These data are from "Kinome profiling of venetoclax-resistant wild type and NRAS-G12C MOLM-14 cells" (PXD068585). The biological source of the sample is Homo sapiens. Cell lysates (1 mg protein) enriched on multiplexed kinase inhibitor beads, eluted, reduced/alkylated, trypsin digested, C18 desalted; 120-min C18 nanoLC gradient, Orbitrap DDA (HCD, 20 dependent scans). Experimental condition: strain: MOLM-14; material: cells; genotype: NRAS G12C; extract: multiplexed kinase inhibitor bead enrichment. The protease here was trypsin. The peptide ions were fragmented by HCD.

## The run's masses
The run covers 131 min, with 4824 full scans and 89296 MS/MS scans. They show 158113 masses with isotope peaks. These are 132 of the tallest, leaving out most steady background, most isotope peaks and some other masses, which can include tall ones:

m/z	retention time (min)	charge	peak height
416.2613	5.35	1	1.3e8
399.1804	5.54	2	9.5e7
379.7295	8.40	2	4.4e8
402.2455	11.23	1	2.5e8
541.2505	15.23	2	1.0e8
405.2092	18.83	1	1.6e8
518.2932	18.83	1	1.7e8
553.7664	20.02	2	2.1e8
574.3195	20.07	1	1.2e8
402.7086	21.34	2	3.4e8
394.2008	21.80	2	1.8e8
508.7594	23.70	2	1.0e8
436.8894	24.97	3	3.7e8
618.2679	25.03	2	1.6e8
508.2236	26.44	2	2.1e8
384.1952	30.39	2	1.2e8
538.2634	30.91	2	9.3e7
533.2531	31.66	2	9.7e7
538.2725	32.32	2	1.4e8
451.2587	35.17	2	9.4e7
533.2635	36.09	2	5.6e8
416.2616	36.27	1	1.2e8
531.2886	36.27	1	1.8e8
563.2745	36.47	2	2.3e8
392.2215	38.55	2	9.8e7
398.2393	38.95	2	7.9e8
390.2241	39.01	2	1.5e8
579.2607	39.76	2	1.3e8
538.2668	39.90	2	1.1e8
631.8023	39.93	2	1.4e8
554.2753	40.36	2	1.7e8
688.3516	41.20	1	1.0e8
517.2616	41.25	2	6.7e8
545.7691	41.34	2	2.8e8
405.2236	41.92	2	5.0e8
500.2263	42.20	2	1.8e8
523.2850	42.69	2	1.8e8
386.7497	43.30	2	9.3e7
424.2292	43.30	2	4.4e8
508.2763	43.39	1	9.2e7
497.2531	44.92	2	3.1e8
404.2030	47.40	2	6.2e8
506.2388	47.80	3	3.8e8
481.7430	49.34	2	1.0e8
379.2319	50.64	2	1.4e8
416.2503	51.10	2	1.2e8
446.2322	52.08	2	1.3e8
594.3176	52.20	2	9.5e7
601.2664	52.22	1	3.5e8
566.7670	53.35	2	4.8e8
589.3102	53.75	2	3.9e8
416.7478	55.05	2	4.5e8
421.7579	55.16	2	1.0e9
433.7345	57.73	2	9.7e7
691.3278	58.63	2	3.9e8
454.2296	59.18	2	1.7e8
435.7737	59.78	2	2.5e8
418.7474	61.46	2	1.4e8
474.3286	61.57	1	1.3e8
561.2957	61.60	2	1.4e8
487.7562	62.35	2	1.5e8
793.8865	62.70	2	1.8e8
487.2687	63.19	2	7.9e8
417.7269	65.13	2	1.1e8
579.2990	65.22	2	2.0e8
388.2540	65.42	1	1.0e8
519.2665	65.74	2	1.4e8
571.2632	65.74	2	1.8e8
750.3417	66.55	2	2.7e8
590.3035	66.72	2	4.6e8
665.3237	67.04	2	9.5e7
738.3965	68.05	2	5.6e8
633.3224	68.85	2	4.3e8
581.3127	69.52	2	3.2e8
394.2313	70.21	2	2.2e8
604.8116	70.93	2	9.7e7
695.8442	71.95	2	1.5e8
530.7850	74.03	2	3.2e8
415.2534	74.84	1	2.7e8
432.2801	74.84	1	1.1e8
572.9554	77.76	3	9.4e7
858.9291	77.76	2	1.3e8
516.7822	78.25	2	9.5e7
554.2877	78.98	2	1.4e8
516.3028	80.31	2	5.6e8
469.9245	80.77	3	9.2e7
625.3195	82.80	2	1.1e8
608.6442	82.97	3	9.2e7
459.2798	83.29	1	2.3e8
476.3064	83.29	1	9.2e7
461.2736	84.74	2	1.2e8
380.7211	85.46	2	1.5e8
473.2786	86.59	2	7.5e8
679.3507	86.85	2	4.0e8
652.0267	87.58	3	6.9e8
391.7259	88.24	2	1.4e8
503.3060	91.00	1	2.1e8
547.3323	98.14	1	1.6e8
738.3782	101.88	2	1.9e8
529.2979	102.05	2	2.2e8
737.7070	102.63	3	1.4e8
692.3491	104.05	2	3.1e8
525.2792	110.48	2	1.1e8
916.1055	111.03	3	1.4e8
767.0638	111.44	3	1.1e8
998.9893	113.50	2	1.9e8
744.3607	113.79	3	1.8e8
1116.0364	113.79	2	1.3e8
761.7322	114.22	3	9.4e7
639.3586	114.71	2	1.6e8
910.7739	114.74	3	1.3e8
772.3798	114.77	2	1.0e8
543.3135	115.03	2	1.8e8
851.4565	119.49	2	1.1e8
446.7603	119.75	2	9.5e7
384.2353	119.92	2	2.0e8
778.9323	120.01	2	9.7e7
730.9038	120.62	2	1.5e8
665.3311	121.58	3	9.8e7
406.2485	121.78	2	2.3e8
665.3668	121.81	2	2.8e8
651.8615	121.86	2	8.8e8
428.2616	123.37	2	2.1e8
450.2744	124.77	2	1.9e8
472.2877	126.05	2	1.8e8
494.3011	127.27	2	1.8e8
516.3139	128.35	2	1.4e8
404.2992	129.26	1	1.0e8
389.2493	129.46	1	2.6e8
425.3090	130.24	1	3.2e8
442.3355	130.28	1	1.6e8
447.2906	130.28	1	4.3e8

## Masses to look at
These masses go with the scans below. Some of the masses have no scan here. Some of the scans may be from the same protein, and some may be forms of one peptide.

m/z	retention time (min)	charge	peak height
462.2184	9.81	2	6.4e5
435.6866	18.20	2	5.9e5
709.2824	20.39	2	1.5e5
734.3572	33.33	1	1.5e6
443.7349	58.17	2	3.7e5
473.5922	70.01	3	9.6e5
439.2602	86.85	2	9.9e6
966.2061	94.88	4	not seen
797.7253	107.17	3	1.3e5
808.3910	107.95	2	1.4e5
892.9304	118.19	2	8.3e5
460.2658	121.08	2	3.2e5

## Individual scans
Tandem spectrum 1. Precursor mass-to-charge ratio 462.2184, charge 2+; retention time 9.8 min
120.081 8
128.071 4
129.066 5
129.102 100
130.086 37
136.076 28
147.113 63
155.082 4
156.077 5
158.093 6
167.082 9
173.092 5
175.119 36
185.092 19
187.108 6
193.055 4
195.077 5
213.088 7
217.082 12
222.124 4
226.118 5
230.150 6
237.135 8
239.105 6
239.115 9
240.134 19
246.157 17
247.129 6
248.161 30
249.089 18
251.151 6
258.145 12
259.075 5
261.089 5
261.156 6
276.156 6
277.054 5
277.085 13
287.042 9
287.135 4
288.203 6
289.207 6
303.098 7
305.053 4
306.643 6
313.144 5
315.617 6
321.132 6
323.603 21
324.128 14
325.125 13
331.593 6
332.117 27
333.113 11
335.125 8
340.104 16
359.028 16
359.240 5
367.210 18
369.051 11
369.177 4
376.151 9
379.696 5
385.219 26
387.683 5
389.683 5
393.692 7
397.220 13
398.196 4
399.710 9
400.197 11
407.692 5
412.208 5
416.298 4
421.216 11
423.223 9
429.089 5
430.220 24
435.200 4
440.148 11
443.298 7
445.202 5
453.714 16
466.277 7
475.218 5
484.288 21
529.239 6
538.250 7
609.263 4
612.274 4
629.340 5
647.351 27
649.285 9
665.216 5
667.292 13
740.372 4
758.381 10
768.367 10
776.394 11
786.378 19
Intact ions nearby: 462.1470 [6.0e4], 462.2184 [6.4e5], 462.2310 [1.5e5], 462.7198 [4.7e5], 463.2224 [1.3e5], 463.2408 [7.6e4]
Annotated peaks:
| m/z | ion |
|---|---|
| 129.102 | y1-H2O |
| 130.086 | y1-NH3 |
| 136.076 | imm. Y |
| 147.113 | y1 |
| 213.088 | b2-CH4SO |
| 230.150 | y2-H2O |
| 248.161 | y2 |
| 249.089 | a2 |
| 259.075 | b2-H2O |
| 277.085 | b2 |
| 367.210 | y3-H2O |
| 376.151 | b3-CH4SO |
| 379.696 | y6-H2O(2+) |
| 385.219 | y3 |
| 400.197 | internal-YVH |
| 430.220 | precursor-CH4SO(2+) |
| 440.148 | b3 |
| 466.277 | y4-H2O |
| 475.218 | b4-CH4SO |
| 484.288 | y4 |
| 529.239 | internal-EYVH |
| 612.274 | b5-CH4SO |
| 629.340 | y5-H2O |
| 647.351 | y5 |
| 758.381 | y6-H2O |
| 776.394 | y6 |
Match: M[+15.9949]EYVHTK (confidence 99%)
Source protein: Casein kinase I isoform gamma-2 (CSNK1G2, P78368)

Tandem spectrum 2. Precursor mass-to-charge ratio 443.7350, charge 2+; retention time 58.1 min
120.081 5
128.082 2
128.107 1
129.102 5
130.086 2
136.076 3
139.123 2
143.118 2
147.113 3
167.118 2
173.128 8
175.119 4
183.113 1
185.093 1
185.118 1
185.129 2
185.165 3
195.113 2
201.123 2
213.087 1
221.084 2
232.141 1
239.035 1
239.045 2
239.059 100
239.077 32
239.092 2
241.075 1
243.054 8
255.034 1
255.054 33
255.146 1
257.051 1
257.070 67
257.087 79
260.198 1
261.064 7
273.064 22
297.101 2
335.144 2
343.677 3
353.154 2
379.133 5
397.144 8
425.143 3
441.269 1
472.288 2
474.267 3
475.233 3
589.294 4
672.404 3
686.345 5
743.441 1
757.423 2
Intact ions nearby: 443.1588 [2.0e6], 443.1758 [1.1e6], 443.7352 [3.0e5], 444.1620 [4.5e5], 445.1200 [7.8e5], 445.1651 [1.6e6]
Annotated peaks:
| m/z | ion |
|---|---|
| 173.128 | a2 |
| 175.119 | y1 |
| 183.113 | b2-H2O |
| 201.123 | b2 |
| 343.677 | y6(2+) |
| 474.267 | y4 |
| 589.294 | y5 |
| 686.345 | y6 |
Match: VTPDLGER (confidence 55%) / another sequence or form (confidence 45%)

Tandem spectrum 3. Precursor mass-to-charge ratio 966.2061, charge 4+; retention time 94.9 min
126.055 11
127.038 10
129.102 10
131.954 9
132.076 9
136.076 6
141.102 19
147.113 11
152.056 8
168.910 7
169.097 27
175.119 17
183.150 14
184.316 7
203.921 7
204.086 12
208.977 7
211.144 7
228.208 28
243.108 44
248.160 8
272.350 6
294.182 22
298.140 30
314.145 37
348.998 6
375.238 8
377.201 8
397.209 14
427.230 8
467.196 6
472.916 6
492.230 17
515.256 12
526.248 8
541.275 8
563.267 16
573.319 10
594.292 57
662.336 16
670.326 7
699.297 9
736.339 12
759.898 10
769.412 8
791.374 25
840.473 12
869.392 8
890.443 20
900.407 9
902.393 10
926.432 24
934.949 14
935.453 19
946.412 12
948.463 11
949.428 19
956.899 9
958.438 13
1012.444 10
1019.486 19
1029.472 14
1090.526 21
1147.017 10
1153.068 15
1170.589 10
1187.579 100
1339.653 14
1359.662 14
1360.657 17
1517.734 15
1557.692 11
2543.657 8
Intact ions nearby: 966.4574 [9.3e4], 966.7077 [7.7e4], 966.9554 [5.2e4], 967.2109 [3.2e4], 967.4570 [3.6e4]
Annotated peaks:
| m/z | ion |
|---|---|
| 129.102 | y1-H2O |
| 141.102 | internal-AP-CO |
| 147.113 | y1 |
| 169.097 | internal-AP |
| 183.150 | internal-PI-CO |
| 211.144 | internal-PI |
| 243.108 | b2 |
| 248.160 | y2 |
| 298.140 | internal-PAE |
| 314.145 | b3 |
| 377.201 | y3 |
| 397.209 | internal-PAEV |
| 427.230 | b4 |
| 492.230 | y4 |
| 526.248 | internal-PAEVE |
| 541.275 | b5 |
| 563.267 | y5 |
| 594.292 | y11(2+) |
| 662.336 | y6 |
| 791.374 | y7 |
| 890.443 | y8 |
| 900.407 | b9 |
| 1012.444 | b10-NH3 |
| 1019.486 | y9 |
| 1029.472 | b10 |
| 1090.526 | y10 |
| 1147.017 | b23(2+) |
| 1153.068 | y23(2+) |
| 1187.579 | y11 |
| 1359.662 | y13 |
| 1360.657 | y27(2+) |
| 1557.692 | b15 |
Match: NQALNSTNGELNADDPTAGHSNAPITAPAEVEVADETK (confidence 99%)
Source protein: Casein kinase I isoform gamma-2 (CSNK1G2, P78368)

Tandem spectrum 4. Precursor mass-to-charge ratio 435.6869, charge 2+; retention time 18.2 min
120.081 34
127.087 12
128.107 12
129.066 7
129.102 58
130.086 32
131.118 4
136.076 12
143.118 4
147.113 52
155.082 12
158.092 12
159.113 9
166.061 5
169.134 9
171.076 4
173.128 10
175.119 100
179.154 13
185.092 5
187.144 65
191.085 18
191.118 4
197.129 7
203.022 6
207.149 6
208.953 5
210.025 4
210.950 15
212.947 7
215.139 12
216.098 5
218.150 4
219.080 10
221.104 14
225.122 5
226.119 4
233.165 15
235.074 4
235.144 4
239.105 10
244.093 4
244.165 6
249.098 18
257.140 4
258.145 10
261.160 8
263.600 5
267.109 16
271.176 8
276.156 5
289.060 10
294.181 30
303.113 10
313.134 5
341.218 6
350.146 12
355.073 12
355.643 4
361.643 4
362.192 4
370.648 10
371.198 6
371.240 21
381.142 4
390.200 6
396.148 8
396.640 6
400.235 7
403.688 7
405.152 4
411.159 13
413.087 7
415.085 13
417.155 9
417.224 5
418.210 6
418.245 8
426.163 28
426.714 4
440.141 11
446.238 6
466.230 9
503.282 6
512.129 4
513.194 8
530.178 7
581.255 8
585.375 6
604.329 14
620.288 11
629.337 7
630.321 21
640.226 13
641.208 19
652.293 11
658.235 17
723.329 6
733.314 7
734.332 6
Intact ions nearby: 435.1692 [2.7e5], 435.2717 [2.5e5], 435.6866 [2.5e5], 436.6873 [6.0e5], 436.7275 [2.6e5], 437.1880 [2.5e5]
Annotated peaks:
| m/z | ion |
|---|---|
| 120.081 | imm. F |
| 129.102 | y1-H2O |
| 130.086 | y1-NH3 |
| 147.113 | y1 |
| 155.082 | b2-CH4SO |
| 191.085 | a2 |
| 219.080 | b2 |
| 226.119 | b3-CH4SO |
| 294.181 | y2 |
| 403.688 | precursor-CH4SO(2+) |
| 466.230 | y4 |
| 513.194 | b6-CH4SO |
| 581.255 | y5 |
| 652.293 | y6 |
| 723.329 | y7 |
Match: M[+15.9949]AADGDFK (confidence 99%)
Source protein: Galectin-1 (LGALS1, P09382)

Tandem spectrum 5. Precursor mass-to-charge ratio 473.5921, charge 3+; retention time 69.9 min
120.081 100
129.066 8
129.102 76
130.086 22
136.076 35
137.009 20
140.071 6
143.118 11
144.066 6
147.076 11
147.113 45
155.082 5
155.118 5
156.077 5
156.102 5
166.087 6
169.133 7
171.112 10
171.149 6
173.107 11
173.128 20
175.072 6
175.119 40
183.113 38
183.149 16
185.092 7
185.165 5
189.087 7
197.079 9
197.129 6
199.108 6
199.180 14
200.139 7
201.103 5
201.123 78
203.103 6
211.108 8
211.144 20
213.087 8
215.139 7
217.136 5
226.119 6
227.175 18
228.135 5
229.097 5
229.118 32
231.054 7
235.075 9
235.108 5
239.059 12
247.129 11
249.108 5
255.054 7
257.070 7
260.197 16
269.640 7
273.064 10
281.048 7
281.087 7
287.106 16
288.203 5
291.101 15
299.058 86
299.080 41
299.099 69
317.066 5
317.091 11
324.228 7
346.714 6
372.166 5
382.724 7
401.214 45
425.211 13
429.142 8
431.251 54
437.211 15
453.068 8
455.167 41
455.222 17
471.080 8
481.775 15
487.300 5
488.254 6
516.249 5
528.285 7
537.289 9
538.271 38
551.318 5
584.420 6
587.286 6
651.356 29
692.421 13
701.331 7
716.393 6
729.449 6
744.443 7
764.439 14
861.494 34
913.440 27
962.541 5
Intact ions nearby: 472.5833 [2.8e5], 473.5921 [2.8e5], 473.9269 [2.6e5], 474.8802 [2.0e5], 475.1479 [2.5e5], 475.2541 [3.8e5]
Annotated peaks:
| m/z | ion |
|---|---|
| 175.119 | y1 |
| 201.123 | a2 |
| 211.108 | b2-H2O |
| 229.118 | b2 |
| 269.640 | y4(2+) |
| 324.228 | internal-PLL |
| 382.724 | y6(2+) |
| 401.214 | y3 |
| 431.251 | y7(2+) |
| 481.775 | y8(2+) |
| 537.289 | y9-H2O(2+) |
| 538.271 | y4 |
| 651.356 | y5 |
| 764.439 | y6 |
| 861.494 | y7 |
| 962.541 | y8 |
Match: EVVETPLLHPER (confidence 99%)
Source protein: 26S proteasome regulatory subunit 7 (PSMC2, P35998)

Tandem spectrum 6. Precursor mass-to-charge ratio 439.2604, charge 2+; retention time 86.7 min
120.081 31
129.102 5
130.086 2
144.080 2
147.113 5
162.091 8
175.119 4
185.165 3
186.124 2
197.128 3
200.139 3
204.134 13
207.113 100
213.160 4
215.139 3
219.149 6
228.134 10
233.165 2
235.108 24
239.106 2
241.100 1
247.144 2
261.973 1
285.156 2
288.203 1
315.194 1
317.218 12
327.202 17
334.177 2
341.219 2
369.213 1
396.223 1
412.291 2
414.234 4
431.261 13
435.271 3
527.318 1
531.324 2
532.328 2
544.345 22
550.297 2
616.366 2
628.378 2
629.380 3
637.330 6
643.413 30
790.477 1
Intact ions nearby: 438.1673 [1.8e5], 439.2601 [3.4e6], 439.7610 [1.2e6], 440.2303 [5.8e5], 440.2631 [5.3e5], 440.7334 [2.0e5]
Annotated peaks:
| m/z | ion |
|---|---|
| 120.081 | imm. F |
| 129.102 | y1-H2O |
| 130.086 | y1-NH3 |
| 147.113 | y1 |
| 185.165 | internal-VL-CO |
| 186.124 | y2-H2O |
| 200.139 | internal-LN-CO |
| 204.134 | y2 |
| 207.113 | a2 |
| 213.160 | internal-VL |
| 219.149 | internal-FV-CO |
| 228.134 | internal-LN |
| 235.108 | b2 |
| 247.144 | internal-FV |
| 285.156 | internal-NLG |
| 317.218 | y3 |
| 327.202 | internal-VLN |
| 334.177 | b3 |
| 341.219 | internal-LNL |
| 414.234 | y4-NH3 |
| 431.261 | y4 |
| 527.318 | y5-NH3 |
| 544.345 | y5 |
| 643.413 | y6 |
| 790.477 | y7 |
Match: SFVLNLGK (confidence 99%)
Source protein: Galectin-1 (LGALS1, P09382)

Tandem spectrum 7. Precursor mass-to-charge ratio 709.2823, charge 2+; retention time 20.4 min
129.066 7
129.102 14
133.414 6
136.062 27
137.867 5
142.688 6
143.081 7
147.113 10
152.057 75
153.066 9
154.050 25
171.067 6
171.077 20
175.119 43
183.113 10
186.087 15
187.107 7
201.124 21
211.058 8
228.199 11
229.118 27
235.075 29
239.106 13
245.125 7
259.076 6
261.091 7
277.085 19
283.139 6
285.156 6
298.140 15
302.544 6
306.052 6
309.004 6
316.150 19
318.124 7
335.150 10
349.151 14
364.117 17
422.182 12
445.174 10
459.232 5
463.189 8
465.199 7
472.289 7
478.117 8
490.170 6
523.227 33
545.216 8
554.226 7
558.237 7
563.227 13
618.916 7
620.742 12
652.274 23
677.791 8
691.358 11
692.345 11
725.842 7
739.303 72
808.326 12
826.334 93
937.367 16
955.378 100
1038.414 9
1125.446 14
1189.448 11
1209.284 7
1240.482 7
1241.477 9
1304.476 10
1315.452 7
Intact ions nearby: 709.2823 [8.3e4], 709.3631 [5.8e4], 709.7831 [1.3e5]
Annotated peaks:
| m/z | ion |
|---|---|
| 175.119 | y1 |
| 201.124 | a2 |
| 229.118 | b2 |
| 235.075 | internal-SM[+15.9949] |
| 259.076 | internal-M[+15.9949]E-H2O |
| 277.085 | internal-M[+15.9949]E |
| 298.140 | b3-H2O |
| 316.150 | b3 |
| 318.124 | y2-NH3 |
| 335.150 | y2 |
| 364.117 | internal-SM[+15.9949]E |
| 422.182 | y3 |
| 445.174 | b4-H2O |
| 463.189 | b4 |
| 523.227 | y4 |
| 652.274 | y5 |
| 739.303 | y6 |
| 808.326 | y7-H2O |
| 826.334 | y7 |
| 937.367 | y8-H2O |
| 955.378 | y8 |
| 1038.414 | y9-CH4SO |
| 1125.446 | y10-CH4SO |
| 1189.448 | y10 |
| 1240.482 | y11-CH4SO |
| 1241.477 | y11-CH4SO iso1 |
| 1304.476 | y11 |
Match: LDSM[+15.9949]ESSETSC[+57.0215]R (confidence 99%)
Source protein: 5'-AMP-activated protein kinase subunit beta-2 (PRKAB2, O43741)

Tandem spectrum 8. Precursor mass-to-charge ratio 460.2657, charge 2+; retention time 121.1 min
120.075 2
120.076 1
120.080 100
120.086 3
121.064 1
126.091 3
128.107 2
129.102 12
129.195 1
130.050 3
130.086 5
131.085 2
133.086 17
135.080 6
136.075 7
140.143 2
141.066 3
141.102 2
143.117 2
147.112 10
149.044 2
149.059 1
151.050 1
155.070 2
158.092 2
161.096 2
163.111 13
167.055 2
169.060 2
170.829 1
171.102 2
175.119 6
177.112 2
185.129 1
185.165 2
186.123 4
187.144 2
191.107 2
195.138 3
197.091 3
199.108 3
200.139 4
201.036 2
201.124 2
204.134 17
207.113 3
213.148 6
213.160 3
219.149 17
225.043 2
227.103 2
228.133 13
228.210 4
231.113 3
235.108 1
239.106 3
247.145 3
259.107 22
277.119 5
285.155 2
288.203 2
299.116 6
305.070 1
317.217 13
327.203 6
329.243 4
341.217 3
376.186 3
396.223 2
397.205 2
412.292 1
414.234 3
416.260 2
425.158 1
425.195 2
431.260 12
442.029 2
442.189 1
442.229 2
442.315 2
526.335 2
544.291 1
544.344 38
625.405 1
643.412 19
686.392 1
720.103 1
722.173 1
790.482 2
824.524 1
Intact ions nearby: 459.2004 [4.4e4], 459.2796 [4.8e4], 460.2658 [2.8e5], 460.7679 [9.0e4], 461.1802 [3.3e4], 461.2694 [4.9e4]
Compared with scan 6, this peptide measures about 42.01 Da heavier. The peaks in common include that scan's y1, y2, y3, y4, y5, y6 and y7. Shifted by that mass: scan 6's b2 to 277.119, b3 to 376.186.
Annotated peaks:
| m/z | ion |
|---|---|
| 120.080 | imm. F |
| 129.102 | y1-H2O |
| 130.050 | b1 |
| 130.086 | y1-NH3 |
| 147.112 | y1 |
| 185.165 | internal-VL-CO |
| 186.123 | y2-H2O |
| 200.139 | internal-LN-CO |
| 204.134 | y2 |
| 213.160 | internal-VL |
| 219.149 | internal-FV-CO |
| 228.133 | internal-LN |
| 247.145 | internal-FV |
| 259.107 | b2-H2O |
| 277.119 | b2 |
| 285.155 | internal-NLG |
| 317.217 | y3 |
| 327.203 | internal-VLN |
| 341.217 | internal-LNL |
| 376.186 | b3 |
| 414.234 | y4-NH3 |
| 431.260 | y4 |
| 544.344 | y5 |
| 643.412 | y6 |
| 790.482 | y7 |
Match: [+42.0106]-SFVLNLGK (confidence 90%)
Source protein: Galectin-1 (LGALS1, P09382)

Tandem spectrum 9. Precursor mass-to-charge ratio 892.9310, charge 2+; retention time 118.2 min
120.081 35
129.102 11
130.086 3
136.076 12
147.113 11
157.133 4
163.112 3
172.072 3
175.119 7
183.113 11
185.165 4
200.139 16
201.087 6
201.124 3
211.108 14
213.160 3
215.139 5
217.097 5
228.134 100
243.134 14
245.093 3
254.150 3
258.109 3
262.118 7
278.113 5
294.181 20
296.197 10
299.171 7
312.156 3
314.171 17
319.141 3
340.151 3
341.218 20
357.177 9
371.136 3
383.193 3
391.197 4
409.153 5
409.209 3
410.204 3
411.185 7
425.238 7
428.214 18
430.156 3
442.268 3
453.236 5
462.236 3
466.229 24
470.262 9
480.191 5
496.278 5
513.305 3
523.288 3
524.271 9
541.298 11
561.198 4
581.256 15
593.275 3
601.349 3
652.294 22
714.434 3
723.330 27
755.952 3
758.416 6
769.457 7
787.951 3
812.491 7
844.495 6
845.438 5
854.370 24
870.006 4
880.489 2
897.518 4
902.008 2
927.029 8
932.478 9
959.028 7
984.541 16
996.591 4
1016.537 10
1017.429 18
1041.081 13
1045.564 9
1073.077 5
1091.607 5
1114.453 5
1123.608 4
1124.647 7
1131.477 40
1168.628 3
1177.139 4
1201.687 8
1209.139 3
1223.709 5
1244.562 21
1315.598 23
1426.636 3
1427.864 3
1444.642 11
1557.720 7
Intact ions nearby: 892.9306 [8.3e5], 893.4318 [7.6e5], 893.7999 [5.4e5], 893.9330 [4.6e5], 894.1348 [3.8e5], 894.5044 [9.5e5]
Against scan 4, this peptide measures about 914.49 Da heavier. The peaks in common include that scan's y1, y2, y4, y5, y6 and y7.
Annotated peaks:
| m/z | ion |
|---|---|
| 120.081 | imm. F |
| 129.102 | y1-H2O |
| 130.086 | y1-NH3 |
| 136.076 | imm. Y |
| 147.113 | y1 |
| 200.139 | a2 |
| 201.087 | internal-EA |
| 211.108 | b2-NH3 |
| 215.139 | internal-LE-CO |
| 228.134 | b2 |
| 243.134 | internal-LE |
| 258.109 | internal-AAD |
| 278.113 | internal-NY |
| 294.181 | y2 |
| 299.171 | internal-AIN |
| 314.171 | internal-LEA |
| 341.218 | b3 |
| 357.177 | internal-NLE |
| 391.197 | y3-H2O |
| 409.153 | internal-NYM |
| 409.209 | y3 |
| 428.214 | internal-NLEA |
| 442.268 | a4 |
| 453.236 | b4-NH3 |
| 462.236 | internal-AINY |
| 466.229 | y4 |
| 470.262 | b4 |
| 480.191 | internal-NYMA |
| 513.305 | a5 |
| 523.288 | b5-H2O |
| 524.271 | b5-NH3 |
| 541.298 | b5 |
| 581.256 | y5 |
| 652.294 | y6 |
| 723.330 | y7 |
| 854.370 | y8 |
| 1017.429 | y9 |
| 1114.453 | y10-NH3 |
| 1131.477 | y10 |
| 1244.562 | y11 |
| 1315.598 | y12 |
| 1426.636 | y13-H2O |
| 1444.642 | y13 |
| 1557.720 | y14 |
Match: LNLEAINYMAADGDFK (confidence 99%)
Source protein: Galectin-1 (LGALS1, P09382)

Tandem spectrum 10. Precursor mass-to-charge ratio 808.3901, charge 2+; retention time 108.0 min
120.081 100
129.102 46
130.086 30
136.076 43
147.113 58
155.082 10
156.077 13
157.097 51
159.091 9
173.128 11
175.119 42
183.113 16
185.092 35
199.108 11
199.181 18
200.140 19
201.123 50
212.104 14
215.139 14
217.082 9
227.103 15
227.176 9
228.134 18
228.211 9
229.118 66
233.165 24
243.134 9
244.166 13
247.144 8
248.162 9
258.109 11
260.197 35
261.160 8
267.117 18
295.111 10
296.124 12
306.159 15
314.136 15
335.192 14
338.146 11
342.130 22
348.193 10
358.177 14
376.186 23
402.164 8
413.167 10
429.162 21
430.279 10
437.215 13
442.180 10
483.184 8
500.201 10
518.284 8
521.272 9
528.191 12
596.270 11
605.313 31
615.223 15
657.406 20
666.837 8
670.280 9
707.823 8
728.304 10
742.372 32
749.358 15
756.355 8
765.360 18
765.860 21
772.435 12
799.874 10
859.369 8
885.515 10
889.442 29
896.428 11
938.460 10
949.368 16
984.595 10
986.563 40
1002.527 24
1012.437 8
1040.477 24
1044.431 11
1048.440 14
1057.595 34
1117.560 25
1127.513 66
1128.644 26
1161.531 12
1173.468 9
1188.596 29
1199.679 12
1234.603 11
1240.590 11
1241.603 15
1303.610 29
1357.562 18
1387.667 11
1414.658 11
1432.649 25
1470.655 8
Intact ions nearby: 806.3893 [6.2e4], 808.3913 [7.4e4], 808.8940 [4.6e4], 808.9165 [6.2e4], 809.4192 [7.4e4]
Annotated peaks:
| m/z | ion |
|---|---|
| 120.081 | imm. F |
| 129.102 | y1-H2O |
| 130.086 | y1-NH3 |
| 147.113 | y1 |
| 159.091 | imm. W |
| 201.123 | a2 |
| 229.118 | b2 |
| 248.162 | y2 |
| 335.192 | y3 |
| 348.193 | a3 |
| 358.177 | b3-H2O |
| 376.186 | b3 |
| 521.272 | y4 |
| 749.358 | y6 |
| 799.874 | precursor-NH3(2+) |
| 896.428 | y7 |
| 1040.477 | y9 |
| 1127.513 | y10 |
| 1240.590 | y11 |
| 1241.603 | y11 iso1 |
| 1387.667 | y12 |
Match: EVFISGSFNNWSTK (confidence 99%)
Source protein: 5'-AMP-activated protein kinase subunit beta-2 (PRKAB2, O43741)

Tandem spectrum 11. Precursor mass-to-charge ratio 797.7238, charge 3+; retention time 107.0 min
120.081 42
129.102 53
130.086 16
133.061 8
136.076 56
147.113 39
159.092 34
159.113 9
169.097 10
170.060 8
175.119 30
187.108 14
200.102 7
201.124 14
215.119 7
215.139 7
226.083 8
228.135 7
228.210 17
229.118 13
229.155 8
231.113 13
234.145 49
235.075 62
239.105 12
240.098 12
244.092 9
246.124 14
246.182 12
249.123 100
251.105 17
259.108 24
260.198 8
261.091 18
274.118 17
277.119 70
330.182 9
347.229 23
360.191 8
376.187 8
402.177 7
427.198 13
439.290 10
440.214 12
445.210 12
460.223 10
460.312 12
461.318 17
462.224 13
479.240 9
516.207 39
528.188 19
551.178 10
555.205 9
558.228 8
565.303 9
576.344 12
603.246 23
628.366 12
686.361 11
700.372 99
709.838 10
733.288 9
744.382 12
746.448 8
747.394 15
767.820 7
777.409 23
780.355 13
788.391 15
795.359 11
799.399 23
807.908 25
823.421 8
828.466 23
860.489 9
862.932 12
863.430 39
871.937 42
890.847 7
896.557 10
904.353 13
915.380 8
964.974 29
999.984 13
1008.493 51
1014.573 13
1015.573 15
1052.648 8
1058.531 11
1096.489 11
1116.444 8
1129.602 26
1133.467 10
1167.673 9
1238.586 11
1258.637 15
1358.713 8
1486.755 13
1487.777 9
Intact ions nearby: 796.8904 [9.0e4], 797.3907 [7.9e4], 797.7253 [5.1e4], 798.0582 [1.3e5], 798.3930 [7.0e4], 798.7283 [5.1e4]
Annotated peaks:
| m/z | ion |
|---|---|
| 120.081 | imm. F |
| 159.092 | imm. W |
| 159.113 | internal-VS-CO |
| 169.097 | internal-VS-H2O |
| 175.119 | y1 |
| 187.108 | internal-VS |
| 200.102 | internal-QA |
| 201.124 | internal-DL-CO |
| 229.118 | internal-DL |
| 244.092 | internal-QD |
| 246.124 | internal-SW-CO |
| 249.123 | a2 |
| 259.108 | b2-H2O |
| 274.118 | internal-SW |
| 277.119 | b2 |
| 376.187 | b3 |
| 402.177 | internal-SWQ |
| 445.210 | b4-H2O |
| 558.228 | internal-WQQD |
| 565.303 | y10(2+) |
| 686.361 | y12(2+) |
| 700.372 | y6 |
| 799.399 | y14-NH3(2+) |
| 807.908 | y14(2+) |
| 828.466 | y7 |
| 862.932 | y15-H2O(2+) |
| 863.430 | y15-NH3(2+) |
| 871.937 | y15(2+) |
| 964.974 | y16(2+) |
| 999.984 | y17-NH3(2+) |
| 1008.493 | y17(2+) |
| 1014.573 | y9 |
| 1015.573 | y9 iso1 |
| 1129.602 | y10 |
| 1258.637 | y11 |
| 1486.755 | y13 |
Match: EFVSWQQDLEDSVKPTQQAR (confidence 99%)
Source protein: 5'-AMP-activated protein kinase subunit beta-2 (PRKAB2, O43741)

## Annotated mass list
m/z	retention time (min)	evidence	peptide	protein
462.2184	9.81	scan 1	M[+15.9949]EYVHTK	CSNK1G2
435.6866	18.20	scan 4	M[+15.9949]AADGDFK	LGALS1
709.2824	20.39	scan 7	LDSM[+15.9949]ESSETSC[+57.0215]R	PRKAB2
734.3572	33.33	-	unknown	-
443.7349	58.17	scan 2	VTPDLGER (uncertain)	-
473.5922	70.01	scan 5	EVVETPLLHPER	PSMC2
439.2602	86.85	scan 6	SFVLNLGK	LGALS1
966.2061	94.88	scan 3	NQALNSTNGELNADDPTAGHSNAPITAPAEVEVADETK	CSNK1G2
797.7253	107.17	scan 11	EFVSWQQDLEDSVKPTQQAR	PRKAB2
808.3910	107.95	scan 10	EVFISGSFNNWSTK	PRKAB2
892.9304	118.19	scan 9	LNLEAINYMAADGDFK	LGALS1
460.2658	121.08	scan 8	[+42.0106]-SFVLNLGK	LGALS1

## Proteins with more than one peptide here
- Scans 1 and 3: 2 peptides of Casein kinase I isoform gamma-2 (CSNK1G2, P78368). These scans cover residues 153-159 and 361-398 of its 415 residues.
- Scans 4, 6, 8 and 9: 3 peptides of Galectin-1 (LGALS1, P09382). These scans cover residues 30-37 and 113-128 of its 135 residues.
- Scans 7, 10 and 11: 3 peptides of 5'-AMP-activated protein kinase subunit beta-2 (PRKAB2, O43741). These scans cover residues 58-77, 89-102 and 168-179 of its 272 residues.